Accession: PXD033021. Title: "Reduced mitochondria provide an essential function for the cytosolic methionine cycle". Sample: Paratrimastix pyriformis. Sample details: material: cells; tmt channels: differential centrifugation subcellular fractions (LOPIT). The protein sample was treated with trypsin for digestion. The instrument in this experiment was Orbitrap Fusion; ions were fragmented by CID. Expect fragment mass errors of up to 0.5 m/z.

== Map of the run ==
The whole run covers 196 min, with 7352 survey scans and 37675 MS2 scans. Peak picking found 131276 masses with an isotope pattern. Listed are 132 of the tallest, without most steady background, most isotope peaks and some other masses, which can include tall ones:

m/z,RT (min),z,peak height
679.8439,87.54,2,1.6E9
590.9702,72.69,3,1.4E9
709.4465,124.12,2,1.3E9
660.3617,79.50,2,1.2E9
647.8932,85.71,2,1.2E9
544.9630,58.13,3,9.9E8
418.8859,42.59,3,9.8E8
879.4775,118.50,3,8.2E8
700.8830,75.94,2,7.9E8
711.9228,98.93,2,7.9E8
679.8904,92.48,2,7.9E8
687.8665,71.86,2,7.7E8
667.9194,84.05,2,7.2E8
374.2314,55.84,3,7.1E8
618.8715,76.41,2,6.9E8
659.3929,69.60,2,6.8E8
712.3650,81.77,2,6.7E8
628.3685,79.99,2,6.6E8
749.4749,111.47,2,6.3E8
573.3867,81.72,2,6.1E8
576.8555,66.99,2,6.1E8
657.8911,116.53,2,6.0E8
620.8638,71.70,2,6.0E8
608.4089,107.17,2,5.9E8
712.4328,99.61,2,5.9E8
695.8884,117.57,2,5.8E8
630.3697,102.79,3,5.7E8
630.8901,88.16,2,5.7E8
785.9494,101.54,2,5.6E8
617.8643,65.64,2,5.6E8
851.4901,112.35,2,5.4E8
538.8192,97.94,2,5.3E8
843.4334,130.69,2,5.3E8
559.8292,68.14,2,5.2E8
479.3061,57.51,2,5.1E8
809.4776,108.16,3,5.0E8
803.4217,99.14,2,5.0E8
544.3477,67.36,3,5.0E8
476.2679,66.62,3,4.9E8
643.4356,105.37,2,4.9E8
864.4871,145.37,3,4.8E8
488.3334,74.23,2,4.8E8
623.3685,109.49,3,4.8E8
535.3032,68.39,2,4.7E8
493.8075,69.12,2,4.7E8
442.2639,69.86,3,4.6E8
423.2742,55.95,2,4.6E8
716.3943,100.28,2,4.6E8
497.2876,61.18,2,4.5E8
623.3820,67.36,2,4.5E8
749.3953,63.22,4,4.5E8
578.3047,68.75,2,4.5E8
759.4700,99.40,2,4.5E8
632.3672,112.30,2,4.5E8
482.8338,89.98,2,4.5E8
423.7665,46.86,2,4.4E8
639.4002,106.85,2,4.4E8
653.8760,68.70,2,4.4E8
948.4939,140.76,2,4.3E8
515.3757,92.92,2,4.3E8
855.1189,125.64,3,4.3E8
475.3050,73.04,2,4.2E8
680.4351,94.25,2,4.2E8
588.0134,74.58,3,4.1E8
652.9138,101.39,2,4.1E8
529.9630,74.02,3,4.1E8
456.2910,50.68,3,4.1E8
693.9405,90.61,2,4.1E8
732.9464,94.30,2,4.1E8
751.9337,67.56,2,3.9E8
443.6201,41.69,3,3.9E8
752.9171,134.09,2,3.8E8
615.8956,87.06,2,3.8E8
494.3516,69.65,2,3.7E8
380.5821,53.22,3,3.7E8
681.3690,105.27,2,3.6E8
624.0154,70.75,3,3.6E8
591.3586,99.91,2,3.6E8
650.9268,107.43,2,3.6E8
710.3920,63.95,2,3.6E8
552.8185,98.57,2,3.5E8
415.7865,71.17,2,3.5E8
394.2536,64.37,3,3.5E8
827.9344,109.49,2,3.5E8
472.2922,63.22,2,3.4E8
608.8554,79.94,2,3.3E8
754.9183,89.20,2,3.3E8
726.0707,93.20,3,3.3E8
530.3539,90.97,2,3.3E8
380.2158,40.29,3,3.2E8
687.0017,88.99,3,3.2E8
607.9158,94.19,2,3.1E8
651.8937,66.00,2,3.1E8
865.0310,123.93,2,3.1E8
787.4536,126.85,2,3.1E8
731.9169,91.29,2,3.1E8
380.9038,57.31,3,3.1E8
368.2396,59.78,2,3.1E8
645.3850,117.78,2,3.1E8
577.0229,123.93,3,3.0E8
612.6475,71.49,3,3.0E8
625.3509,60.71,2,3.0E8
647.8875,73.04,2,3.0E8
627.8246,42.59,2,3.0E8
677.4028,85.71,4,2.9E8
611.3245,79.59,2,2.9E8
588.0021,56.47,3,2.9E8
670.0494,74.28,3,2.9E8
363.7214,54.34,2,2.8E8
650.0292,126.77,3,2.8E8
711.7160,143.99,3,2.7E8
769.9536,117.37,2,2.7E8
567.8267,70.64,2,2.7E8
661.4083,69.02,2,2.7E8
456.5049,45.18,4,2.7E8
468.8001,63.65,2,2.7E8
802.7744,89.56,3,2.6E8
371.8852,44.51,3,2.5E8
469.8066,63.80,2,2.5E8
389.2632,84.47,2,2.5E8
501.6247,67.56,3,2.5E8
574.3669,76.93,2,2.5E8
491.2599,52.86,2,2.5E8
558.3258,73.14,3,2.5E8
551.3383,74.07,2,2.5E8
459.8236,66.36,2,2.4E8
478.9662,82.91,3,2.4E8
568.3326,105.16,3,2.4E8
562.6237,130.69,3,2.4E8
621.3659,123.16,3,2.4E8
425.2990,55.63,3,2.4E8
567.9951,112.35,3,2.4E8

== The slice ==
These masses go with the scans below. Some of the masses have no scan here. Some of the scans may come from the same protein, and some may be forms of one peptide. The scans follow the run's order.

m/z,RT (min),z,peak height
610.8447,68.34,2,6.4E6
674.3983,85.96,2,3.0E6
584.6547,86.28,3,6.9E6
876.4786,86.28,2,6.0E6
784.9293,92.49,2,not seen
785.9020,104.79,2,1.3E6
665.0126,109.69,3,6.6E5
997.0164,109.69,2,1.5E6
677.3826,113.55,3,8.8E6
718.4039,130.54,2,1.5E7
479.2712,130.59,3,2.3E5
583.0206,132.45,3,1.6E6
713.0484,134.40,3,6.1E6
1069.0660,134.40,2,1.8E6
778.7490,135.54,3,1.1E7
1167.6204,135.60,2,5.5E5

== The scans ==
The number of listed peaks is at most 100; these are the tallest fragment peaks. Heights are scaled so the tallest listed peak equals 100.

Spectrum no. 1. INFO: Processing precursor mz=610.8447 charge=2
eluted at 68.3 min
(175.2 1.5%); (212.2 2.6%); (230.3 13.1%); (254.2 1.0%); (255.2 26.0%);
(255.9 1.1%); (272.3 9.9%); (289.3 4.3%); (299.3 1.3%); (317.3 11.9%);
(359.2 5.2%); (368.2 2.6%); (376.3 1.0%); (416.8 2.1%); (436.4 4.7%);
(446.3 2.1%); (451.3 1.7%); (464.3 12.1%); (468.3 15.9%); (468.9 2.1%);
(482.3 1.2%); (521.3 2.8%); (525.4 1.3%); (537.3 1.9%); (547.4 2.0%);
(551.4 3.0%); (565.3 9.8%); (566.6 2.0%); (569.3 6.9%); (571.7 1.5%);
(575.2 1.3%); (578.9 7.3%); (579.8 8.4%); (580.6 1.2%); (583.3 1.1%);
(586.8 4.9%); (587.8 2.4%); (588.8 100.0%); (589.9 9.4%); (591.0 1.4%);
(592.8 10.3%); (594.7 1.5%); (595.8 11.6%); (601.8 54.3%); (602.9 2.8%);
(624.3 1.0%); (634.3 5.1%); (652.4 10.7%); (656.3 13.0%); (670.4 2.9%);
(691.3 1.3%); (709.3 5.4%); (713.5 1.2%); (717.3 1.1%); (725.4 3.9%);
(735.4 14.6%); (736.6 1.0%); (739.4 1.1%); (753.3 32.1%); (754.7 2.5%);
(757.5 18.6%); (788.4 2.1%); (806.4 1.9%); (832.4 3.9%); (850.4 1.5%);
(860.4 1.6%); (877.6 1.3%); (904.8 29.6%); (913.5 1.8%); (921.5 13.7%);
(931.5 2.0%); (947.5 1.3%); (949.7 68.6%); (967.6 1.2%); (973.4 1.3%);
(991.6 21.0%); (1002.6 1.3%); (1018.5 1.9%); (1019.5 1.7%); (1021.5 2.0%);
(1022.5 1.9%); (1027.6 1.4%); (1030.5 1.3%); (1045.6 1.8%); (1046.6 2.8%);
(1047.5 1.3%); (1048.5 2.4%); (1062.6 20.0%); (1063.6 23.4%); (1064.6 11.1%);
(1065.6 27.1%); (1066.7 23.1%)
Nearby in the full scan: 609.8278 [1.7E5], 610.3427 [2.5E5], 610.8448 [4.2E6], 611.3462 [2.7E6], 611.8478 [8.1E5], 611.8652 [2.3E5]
Identified fragments:
272.3: y2
468.3: y4
569.3: y5
656.3: y6
757.5: y7
904.8: y8
317.3: b1
464.3: b2
565.3: b3
652.4: b4
753.3: b5
949.7: b7
1046.6: b8
255.2: y2-NH3
551.4: y5-H2O
446.3: b2-H2O
547.4: b3-H2O
634.3: b4-H2O
735.4: b5-H2O
832.4: b6-H2O
931.5: b7-H2O
289.3: a1
436.4: a2
725.4: a5
921.5: a7
601.8: precursor-H2O(2+)
1047.5: b8 13C
Call: [+229.1629]-SFTSTPVPR
Reliability: 0.99

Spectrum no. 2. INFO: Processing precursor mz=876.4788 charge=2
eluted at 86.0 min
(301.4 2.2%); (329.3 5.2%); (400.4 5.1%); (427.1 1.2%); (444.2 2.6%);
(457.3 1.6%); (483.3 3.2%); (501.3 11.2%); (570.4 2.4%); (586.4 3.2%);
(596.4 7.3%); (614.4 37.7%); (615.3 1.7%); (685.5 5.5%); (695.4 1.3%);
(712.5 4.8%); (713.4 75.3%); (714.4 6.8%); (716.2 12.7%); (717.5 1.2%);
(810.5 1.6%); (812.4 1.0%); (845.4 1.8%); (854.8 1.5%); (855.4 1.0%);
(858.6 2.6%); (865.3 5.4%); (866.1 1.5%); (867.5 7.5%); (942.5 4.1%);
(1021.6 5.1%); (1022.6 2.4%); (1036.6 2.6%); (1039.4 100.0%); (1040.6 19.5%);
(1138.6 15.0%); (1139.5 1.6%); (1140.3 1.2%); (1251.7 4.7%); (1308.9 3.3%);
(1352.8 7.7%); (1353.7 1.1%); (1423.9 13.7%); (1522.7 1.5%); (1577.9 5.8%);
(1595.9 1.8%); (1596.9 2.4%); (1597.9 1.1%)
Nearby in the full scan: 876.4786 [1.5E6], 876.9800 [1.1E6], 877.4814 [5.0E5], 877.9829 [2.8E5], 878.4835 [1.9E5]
Identified fragments:
444.2: y4
716.2: y7
942.5: y9
1039.4: y10
1138.6: y11
1251.7: y12
1352.8: y13
1423.9: y14
712.5: y14(2+)
400.4: b2
501.3: b3
614.4: b4
713.4: b5
810.5: b6
1036.6: b8
1308.9: b11
1577.9: b14
1021.6: y10-H2O
483.3: b3-H2O
596.4: b4-H2O
301.4: a1
586.4: a4
685.5: a5
867.5: precursor-H2O(2+)
615.3: b4 13C
714.4: b5 13C
1040.6: y10 13C
1139.5: y11 13C
1353.7: y13 13C
Call: [+229.1629]-VATLVPPEGSQPGDR
Reliability: 0.99

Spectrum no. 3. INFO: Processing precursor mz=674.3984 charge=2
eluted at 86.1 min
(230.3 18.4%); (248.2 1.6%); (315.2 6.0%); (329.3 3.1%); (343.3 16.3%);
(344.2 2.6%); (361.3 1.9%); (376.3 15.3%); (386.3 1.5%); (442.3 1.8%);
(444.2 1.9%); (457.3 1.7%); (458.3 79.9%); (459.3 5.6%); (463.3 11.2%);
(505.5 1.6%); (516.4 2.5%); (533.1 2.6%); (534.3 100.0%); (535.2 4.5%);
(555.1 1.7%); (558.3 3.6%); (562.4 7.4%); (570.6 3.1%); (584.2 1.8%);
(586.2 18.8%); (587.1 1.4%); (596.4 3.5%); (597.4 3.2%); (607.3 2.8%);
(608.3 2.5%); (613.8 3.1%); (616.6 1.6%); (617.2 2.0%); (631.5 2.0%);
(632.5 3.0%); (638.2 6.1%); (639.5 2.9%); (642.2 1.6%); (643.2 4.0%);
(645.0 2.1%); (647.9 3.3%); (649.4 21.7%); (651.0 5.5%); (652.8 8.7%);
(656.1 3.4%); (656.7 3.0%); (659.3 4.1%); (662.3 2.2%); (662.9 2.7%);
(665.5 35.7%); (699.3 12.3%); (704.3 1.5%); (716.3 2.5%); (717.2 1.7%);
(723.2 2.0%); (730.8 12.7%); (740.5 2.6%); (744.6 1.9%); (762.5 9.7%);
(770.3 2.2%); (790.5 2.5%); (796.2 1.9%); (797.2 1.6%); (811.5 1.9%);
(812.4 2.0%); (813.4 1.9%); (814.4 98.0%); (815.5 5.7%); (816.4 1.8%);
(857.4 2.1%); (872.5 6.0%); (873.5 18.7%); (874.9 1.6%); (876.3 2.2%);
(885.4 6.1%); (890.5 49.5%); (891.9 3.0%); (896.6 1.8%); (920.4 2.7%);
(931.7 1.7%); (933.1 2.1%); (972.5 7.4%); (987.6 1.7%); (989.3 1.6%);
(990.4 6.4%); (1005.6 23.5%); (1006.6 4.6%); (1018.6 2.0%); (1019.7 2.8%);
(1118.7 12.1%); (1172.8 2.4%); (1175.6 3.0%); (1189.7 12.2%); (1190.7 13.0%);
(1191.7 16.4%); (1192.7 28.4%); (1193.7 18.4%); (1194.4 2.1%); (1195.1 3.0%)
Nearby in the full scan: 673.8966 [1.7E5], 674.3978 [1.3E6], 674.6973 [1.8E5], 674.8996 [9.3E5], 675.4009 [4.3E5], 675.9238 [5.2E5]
Identified fragments:
376.3: y1
463.3: y2
534.3: y3
649.4: y4
762.5: y5
890.5: y6
1005.6: y7
343.3: b1
458.3: b2
586.2: b3
699.3: b4
814.4: b5
885.4: b6
972.5: b7
516.4: y3-H2O
872.5: y6-H2O
873.5: y6-NH3
315.2: a1
558.3: a3
665.5: precursor-H2O(2+)
459.3: b2 13C
535.2: y3 13C
587.1: b3 13C
815.5: b5 13C
1006.6: y7 13C
Call: [+229.1629]-LDQLDASK[+229.1629]
Reliability: 0.99

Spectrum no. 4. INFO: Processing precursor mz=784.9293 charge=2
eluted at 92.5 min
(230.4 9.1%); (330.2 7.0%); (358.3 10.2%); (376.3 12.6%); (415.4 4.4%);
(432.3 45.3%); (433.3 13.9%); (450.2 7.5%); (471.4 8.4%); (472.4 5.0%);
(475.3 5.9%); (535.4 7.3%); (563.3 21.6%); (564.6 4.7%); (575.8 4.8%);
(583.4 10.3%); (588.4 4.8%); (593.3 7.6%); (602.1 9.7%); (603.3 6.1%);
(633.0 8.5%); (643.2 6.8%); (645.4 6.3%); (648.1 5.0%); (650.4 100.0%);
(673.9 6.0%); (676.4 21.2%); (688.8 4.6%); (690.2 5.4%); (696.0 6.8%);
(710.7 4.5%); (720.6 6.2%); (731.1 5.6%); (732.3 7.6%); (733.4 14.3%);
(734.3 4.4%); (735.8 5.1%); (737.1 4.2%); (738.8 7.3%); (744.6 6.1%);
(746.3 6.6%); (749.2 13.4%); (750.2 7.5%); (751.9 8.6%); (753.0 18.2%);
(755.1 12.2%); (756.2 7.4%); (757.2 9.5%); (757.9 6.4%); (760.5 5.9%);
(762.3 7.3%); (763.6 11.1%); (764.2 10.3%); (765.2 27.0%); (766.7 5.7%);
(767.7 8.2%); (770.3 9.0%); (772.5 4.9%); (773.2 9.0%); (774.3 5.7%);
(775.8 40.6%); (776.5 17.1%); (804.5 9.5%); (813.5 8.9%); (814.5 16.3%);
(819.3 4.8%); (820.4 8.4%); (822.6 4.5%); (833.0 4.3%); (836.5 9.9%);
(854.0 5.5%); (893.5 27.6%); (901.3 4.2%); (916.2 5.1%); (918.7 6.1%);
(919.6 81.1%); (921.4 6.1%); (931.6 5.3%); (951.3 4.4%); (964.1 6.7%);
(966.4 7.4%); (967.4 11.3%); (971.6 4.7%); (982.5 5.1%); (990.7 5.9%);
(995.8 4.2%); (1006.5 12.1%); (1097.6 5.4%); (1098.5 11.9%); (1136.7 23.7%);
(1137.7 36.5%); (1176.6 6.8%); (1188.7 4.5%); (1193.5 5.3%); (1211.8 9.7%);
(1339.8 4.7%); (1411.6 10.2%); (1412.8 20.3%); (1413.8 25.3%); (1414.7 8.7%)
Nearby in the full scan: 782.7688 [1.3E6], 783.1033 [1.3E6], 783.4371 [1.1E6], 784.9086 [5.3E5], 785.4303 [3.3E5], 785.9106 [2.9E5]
Identified fragments:
376.3: y1
433.3: y2
593.3: y3
650.4: y4
765.2: y5
836.5: y6
893.5: y7
1006.5: y8
450.2: b2
563.3: b3
676.4: b4
733.4: b5
804.5: b6
919.6: b7
1136.7: b9
1193.5: b10
358.3: y1-H2O
819.3: y6-NH3
432.3: b2-H2O
535.4: a3
775.8: precursor-H2O(2+)
734.3: b5 13C
Call: [+229.1629]-YGLIGAN[+0.9840]GC[+57.0215]GK[+229.1629]
Reliability: 0.99

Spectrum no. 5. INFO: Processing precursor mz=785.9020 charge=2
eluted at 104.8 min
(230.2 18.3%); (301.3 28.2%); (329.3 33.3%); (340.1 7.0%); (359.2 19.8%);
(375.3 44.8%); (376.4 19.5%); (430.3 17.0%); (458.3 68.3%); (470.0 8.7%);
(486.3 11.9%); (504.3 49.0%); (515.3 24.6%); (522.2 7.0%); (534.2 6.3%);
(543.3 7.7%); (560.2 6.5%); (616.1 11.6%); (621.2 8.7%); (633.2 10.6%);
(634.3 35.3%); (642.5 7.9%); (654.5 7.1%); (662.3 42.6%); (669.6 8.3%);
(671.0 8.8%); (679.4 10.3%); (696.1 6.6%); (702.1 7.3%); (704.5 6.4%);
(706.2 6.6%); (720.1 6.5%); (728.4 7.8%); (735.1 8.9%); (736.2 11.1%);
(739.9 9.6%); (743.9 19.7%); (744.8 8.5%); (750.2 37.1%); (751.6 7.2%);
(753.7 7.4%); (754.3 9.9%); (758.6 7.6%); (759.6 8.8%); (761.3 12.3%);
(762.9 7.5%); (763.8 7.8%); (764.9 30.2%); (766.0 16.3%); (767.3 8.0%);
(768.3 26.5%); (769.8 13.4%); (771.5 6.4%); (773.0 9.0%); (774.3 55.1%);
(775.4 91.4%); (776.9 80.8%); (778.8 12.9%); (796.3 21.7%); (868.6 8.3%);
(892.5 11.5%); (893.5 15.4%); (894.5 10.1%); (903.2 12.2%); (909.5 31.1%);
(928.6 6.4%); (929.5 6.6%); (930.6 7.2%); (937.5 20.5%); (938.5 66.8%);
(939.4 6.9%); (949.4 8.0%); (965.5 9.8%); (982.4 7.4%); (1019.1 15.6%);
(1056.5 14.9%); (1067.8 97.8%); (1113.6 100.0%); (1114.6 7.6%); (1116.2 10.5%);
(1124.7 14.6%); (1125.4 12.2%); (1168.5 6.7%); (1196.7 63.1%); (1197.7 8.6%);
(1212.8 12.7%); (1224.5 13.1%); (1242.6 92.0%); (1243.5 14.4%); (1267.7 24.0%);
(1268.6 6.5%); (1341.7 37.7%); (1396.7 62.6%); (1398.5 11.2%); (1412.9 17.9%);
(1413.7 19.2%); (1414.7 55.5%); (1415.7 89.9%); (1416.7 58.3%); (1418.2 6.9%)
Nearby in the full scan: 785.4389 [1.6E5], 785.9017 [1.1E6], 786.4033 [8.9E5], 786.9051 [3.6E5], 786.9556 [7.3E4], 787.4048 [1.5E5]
Identified fragments:
375.3: y3
504.3: y4
633.2: y5
796.3: y6
909.5: y7
1056.5: y8
1113.6: y9
1242.6: y10
329.3: b1
458.3: b2
515.3: b3
662.3: b4
775.4: b5
938.5: b6
1196.7: b8
1267.7: b9
1396.7: b10
486.3: y4-H2O
892.5: y7-NH3
301.3: a1
430.3: a2
776.9: precursor-H2O(2+)
939.4: b6 13C
1114.6: y9 13C
1197.7: b8 13C
1243.5: y10 13C
1268.6: b9 13C
Call: [+229.1629]-VEGFLYEEAER
Reliability: 0.99

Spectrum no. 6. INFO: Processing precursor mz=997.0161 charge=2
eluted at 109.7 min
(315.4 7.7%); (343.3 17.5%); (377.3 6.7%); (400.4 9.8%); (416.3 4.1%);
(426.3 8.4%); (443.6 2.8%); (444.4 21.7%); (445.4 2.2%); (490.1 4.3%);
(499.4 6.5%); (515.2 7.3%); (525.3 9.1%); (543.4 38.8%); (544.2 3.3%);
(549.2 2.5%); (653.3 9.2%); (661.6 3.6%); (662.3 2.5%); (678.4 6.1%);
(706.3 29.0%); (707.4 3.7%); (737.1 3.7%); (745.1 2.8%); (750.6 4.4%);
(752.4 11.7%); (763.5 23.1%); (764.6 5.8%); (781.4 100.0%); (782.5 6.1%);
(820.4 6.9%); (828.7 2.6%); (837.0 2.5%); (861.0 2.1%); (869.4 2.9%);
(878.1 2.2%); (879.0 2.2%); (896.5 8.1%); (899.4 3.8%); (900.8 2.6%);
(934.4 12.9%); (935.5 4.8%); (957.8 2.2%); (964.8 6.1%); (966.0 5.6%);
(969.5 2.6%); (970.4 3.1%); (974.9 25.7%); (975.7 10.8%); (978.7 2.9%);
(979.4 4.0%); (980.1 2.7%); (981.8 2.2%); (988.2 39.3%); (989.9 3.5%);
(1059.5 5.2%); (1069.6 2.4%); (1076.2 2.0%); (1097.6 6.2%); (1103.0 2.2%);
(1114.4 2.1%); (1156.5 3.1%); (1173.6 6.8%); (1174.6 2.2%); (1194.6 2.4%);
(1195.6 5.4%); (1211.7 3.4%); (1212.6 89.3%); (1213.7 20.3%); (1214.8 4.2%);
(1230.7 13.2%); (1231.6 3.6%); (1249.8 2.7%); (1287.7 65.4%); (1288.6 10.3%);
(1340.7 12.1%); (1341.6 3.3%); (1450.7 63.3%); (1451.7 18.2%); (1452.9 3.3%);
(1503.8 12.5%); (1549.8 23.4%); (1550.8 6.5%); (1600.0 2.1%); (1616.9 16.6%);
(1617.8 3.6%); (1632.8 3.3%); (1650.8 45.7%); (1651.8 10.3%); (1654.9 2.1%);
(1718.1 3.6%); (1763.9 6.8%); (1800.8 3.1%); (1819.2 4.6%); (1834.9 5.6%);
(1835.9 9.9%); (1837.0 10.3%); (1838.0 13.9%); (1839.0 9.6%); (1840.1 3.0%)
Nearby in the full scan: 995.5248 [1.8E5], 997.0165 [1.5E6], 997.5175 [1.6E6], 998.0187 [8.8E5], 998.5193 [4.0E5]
Identified fragments:
377.3: y3
653.3: y5
781.4: y6
896.5: y7
1059.5: y8
1173.6: y9
1230.7: y10
1287.7: y11
1450.7: y12
1549.8: y13
1650.8: y14
343.3: b1
444.4: b2
543.4: b3
706.3: b4
763.5: b5
820.4: b6
934.4: b7
1097.6: b8
1212.6: b9
1340.7: b10
1503.8: b11
1616.9: b12
1156.5: y9-NH3
1632.8: y14-H2O
426.3: b2-H2O
525.3: b3-H2O
1194.6: b9-H2O
1195.6: b9-NH3
315.4: a1
416.3: a2
1069.6: a8
988.2: precursor-H2O(2+)
445.4: b2 13C
544.2: b3 13C
707.4: b4 13C
764.6: b5 13C
782.5: y6 13C
935.5: b7 13C
1174.6: y9 13C
1213.7: b9 13C
1231.6: y10 13C
1288.6: y11 13C
1341.6: b10 13C
1451.7: y12 13C
1550.8: y13 13C
1617.8: b12 13C
1651.8: y14 13C
Call: [+229.1629]-LTVYGGNYDQYITTR
Reliability: 0.99

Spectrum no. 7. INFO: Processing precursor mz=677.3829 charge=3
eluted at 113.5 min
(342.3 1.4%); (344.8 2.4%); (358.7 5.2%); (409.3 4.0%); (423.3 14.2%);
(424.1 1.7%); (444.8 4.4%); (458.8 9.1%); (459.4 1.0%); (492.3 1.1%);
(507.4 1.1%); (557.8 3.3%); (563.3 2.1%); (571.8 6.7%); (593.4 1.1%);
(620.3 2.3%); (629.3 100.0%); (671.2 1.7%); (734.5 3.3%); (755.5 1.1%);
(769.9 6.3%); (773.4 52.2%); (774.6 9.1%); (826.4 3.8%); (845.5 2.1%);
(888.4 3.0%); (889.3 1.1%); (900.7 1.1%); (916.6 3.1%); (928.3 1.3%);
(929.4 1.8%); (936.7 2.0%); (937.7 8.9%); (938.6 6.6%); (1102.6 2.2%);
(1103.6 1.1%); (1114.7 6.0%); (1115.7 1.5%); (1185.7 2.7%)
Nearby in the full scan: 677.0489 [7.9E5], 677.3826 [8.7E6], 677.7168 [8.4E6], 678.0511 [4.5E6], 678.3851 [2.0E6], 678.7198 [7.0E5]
Identified fragments:
563.3: y5
773.4: y7
888.4: y8
444.8: y8(2+)
557.8: y10(2+)
1185.7: y11
358.7: b2(2+)
845.5: b3
423.3: b3(2+)
916.6: b4
458.8: b4(2+)
571.8: b6(2+)
629.3: b7(2+)
734.5: b9(2+)
769.9: b10(2+)
826.4: b11(2+)
774.6: y7 13C
889.3: y8 13C
Call: [+229.1629]-K[+229.1629]EEAPEDPLALFGR
Reliability: 0.99

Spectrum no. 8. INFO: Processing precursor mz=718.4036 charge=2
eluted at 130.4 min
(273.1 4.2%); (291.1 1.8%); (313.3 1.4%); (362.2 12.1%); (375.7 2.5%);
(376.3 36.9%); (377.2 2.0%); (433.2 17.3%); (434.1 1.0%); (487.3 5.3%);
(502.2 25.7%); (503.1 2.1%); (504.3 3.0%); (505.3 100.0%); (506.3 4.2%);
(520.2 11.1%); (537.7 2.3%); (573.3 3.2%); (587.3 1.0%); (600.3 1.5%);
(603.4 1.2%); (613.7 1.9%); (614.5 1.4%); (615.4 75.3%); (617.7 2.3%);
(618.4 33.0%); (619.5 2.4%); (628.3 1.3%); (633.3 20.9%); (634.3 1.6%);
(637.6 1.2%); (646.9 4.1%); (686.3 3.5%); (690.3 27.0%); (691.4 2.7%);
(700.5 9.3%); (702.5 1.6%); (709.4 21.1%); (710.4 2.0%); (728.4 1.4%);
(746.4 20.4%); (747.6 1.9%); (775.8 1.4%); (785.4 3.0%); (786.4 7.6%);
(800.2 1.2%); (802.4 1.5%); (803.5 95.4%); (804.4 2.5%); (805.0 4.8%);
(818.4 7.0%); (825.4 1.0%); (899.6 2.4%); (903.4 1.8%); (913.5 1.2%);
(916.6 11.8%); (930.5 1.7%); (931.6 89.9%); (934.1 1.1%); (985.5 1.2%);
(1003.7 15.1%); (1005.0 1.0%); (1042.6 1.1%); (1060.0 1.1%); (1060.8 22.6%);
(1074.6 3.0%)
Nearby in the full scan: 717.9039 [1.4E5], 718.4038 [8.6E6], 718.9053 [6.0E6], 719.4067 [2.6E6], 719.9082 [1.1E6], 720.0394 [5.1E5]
Identified fragments:
376.3: y1
505.3: y2
618.4: y3
746.4: y4
803.5: y5
916.6: y6
1003.7: y7
1074.6: y8
537.7: y8(2+)
573.3: y9(2+)
646.9: y10(2+)
362.2: b3
433.2: b4
520.2: b5
633.3: b6
690.3: b7
818.4: b8
931.6: b9
487.3: y2-H2O
785.4: y5-H2O
786.4: y5-NH3
899.6: y6-NH3
273.1: b2-H2O
502.2: b5-H2O
615.4: b6-H2O
709.4: precursor-H2O(2+)
377.2: y1 13C
434.1: b4 13C
503.1: b5-H2O 13C
506.3: y2 13C
619.5: y3 13C
634.3: b6 13C
691.4: b7 13C
747.6: y4 13C
804.4: y5 13C
Call: [+42.0106]-TFAASLGQIEK[+229.1629]
Reliability: 0.99

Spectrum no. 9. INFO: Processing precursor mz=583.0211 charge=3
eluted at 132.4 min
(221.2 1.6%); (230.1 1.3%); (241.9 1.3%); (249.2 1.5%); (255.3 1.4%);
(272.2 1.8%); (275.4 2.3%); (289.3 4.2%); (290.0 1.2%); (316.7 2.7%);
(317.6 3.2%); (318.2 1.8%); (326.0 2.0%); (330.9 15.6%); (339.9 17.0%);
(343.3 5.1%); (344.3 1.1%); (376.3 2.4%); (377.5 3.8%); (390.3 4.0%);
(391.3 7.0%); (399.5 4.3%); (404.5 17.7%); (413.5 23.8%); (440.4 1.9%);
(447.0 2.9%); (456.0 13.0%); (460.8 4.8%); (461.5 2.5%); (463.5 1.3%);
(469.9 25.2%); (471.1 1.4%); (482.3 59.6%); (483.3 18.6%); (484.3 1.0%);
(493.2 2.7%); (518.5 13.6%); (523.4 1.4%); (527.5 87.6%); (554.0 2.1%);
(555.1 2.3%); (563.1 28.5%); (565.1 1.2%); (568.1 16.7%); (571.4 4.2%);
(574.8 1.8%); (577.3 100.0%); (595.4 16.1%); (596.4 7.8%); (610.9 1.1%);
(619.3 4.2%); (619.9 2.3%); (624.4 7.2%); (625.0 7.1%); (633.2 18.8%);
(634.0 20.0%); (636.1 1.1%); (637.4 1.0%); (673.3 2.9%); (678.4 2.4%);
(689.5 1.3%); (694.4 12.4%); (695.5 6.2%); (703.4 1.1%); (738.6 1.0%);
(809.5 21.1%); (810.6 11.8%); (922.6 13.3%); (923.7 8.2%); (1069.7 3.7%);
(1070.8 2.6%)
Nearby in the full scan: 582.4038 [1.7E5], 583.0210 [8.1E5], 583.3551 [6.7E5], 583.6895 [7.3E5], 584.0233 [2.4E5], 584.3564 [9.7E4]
Identified fragments:
482.3: y4
595.4: y5
694.4: y6
809.5: y7
922.6: y8
1069.7: y9
343.3: b1
678.4: b4
339.9: b4(2+)
413.5: b5(2+)
469.9: b6(2+)
527.5: b7(2+)
633.2: b9(2+)
330.9: b4-H2O(2+)
460.8: b6-H2O(2+)
518.5: b7-H2O(2+)
568.1: b8-H2O(2+)
624.4: b9-H2O(2+)
483.3: y4 13C
596.4: y5 13C
695.5: y6 13C
810.6: y7 13C
923.7: y8 13C
1070.8: y9 13C
Call: [+229.1629]-LPHTFIDVIPLPR
Reliability: 0.99

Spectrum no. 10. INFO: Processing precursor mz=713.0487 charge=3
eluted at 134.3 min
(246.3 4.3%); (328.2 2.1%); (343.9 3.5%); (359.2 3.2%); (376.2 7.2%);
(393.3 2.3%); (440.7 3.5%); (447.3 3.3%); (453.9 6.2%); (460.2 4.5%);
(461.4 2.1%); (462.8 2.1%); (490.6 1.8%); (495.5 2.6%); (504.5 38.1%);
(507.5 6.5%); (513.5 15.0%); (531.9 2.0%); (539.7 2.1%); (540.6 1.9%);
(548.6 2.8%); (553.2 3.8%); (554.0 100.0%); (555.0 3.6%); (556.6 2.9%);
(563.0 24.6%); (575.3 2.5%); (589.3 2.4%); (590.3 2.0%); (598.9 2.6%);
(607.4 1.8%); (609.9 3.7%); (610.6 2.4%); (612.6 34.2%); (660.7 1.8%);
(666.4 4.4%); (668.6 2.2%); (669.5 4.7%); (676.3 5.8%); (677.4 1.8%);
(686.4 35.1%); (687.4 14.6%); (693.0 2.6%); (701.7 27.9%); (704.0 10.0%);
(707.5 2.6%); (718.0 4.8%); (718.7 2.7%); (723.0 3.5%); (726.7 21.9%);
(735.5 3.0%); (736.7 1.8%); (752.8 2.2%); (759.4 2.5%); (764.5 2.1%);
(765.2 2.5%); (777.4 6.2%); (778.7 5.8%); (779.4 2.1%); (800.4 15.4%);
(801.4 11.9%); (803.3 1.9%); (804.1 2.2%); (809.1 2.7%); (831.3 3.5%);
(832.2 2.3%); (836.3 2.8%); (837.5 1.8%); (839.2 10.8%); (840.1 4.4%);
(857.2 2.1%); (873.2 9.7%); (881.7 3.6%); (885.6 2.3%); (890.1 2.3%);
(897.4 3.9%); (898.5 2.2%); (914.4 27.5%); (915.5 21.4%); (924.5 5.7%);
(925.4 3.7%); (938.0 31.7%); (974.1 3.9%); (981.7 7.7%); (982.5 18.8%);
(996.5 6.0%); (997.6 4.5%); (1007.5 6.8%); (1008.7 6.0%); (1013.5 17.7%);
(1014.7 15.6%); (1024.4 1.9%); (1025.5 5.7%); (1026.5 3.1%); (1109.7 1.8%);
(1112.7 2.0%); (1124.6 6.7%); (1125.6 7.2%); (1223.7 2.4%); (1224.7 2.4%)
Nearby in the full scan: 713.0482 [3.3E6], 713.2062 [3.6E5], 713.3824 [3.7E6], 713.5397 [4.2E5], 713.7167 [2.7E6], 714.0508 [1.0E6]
Identified fragments:
359.2: y3
460.2: y4
589.3: y5
686.4: y6
800.4: y7
914.4: y8
1013.5: y9
1112.7: y10
873.2: y15(2+)
393.3: b1
676.3: b3
777.4: b4
924.5: b5
1025.5: b6
513.5: b6(2+)
1124.6: b7
563.0: b7(2+)
1223.7: b8
612.6: b8(2+)
726.7: b10(2+)
839.2: b12(2+)
759.4: b4-H2O
1007.5: b6-H2O
938.0: b14-H2O(2+)
677.4: b3 13C
687.4: y6 13C
925.4: b5 13C
1026.5: b6 13C
Call: [+229.1629]-YPWTFTVVNNPETLAR
Reliability: 0.99

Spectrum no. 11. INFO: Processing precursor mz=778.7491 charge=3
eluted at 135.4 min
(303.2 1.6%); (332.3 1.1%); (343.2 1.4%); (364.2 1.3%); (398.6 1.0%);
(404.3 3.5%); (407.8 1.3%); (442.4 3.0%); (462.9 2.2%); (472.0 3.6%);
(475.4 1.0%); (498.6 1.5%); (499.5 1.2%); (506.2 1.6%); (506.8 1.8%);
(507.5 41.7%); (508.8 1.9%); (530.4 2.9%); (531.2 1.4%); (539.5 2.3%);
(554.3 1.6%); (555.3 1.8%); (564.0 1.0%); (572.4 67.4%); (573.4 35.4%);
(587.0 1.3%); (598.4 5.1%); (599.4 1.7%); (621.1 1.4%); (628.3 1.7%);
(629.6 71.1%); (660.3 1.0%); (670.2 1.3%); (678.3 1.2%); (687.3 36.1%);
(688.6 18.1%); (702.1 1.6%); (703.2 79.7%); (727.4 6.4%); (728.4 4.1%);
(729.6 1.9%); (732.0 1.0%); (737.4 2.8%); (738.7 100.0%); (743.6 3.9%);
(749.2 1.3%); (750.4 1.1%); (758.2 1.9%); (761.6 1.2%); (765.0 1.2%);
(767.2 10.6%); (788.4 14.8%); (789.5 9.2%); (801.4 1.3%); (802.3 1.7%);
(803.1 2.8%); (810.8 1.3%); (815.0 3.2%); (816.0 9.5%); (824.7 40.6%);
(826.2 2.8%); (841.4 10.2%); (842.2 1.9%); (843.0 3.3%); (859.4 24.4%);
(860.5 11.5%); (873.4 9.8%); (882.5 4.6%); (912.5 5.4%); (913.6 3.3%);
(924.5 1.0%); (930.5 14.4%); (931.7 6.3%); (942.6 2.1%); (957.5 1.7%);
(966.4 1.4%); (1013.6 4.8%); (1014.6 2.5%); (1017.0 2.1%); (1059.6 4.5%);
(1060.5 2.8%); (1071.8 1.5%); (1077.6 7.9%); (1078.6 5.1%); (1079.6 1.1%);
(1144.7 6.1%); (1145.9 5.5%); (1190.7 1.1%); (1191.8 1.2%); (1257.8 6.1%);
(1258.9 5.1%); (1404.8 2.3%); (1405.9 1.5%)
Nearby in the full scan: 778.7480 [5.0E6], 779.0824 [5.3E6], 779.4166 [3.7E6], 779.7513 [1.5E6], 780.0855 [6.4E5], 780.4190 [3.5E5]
Identified fragments:
404.3: y3
572.4: y5
687.3: y6
788.4: y7
859.4: y8
930.5: y9
1077.6: y10
539.5: y10(2+)
442.4: b2
598.4: b4
727.4: b5
942.6: b7
1013.6: b8
507.5: b8(2+)
1144.7: b9
1257.8: b10
629.6: b10(2+)
1404.8: b11
703.2: b11(2+)
738.7: b12(2+)
824.7: b14(2+)
841.4: y8-H2O
912.5: y9-H2O
1059.6: y10-H2O
530.4: y10-H2O(2+)
873.4: b15-H2O(2+) or b15-NH3(2+)
599.4: b4 13C
789.5: y7 13C
842.2: y8-H2O 13C
860.5: y8 13C
931.7: y9 13C
1014.6: b8 13C
1078.6: y10 13C
1258.9: b10 13C
1405.9: b11 13C
Call: [+229.1629]-LVGVESQAMLFAATDPATQR
Reliability: 0.99

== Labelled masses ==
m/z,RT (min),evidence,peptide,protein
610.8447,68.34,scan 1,[+229.1629]-SFTSTPVPR,Nitroreductase domain-containing protein (A0ABQ8UE01)
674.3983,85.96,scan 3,[+229.1629]-LDQLDASK[+229.1629],ABC transporter F family member 1 (A0ABQ8UQK7)
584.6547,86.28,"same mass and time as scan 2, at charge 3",[+229.1629]-VATLVPPEGSQPGDR,Methionyl-tRNA synthetase (A0ABQ8UIQ8)
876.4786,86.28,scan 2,[+229.1629]-VATLVPPEGSQPGDR,Methionyl-tRNA synthetase (A0ABQ8UIQ8)
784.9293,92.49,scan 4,[+229.1629]-YGLIGAN[+0.9840]GC[+57.0215]GK[+229.1629],ABC transporter F family member 1 (A0ABQ8UQK7)
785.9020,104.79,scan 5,[+229.1629]-VEGFLYEEAER,ABC transporter F family member 1 (A0ABQ8UQK7)
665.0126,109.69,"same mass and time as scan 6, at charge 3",[+229.1629]-LTVYGGNYDQYITTR,ABC transporter F family member 1 (A0ABQ8UQK7)
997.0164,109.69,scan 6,[+229.1629]-LTVYGGNYDQYITTR,ABC transporter F family member 1 (A0ABQ8UQK7)
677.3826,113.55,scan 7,[+229.1629]-K[+229.1629]EEAPEDPLALFGR,Methionyl-tRNA synthetase (A0ABQ8UIQ8)
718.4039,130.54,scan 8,[+42.0106]-TFAASLGQIEK[+229.1629],Methionyl-tRNA synthetase (A0ABQ8UIQ8)
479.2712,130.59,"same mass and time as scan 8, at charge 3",[+42.0106]-TFAASLGQIEK[+229.1629],Methionyl-tRNA synthetase (A0ABQ8UIQ8)
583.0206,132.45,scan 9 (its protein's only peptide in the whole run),[+229.1629]-LPHTFIDVIPLPR,Cwf19l2 protein (A0ABQ8UF21) (rests on one peptide)
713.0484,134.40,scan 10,[+229.1629]-YPWTFTVVNNPETLAR,Nitroreductase domain-containing protein (A0ABQ8UE01)
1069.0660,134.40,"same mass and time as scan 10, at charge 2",[+229.1629]-YPWTFTVVNNPETLAR,Nitroreductase domain-containing protein (A0ABQ8UE01)
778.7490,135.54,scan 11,[+229.1629]-LVGVESQAMLFAATDPATQR,Methionyl-tRNA synthetase (A0ABQ8UIQ8)
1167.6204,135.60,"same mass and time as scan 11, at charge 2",[+229.1629]-LVGVESQAMLFAATDPATQR,Methionyl-tRNA synthetase (A0ABQ8UIQ8)

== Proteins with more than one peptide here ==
- Scans 1 and 10: 2 peptides of Nitroreductase domain-containing protein (PAPYR_6987, A0ABQ8UE01). These scans cover residues 16-24 and 44-59 of its 162 residues.
- Scans 2, 7, 8 and 11: 4 peptides of Methionyl-tRNA synthetase (PAPYR_8011, A0ABQ8UIQ8). These scans cover residues 2-12, 124-137 and 201-235 of its 295 residues.
- Scans 3, 4, 5 and 6: 4 peptides of ABC transporter F family member 1 (PAPYR_3329, A0ABQ8UQK7). These scans cover residues 232-242, 1117-1127, 1269-1276 and 1376-1390 of its 1714 residues.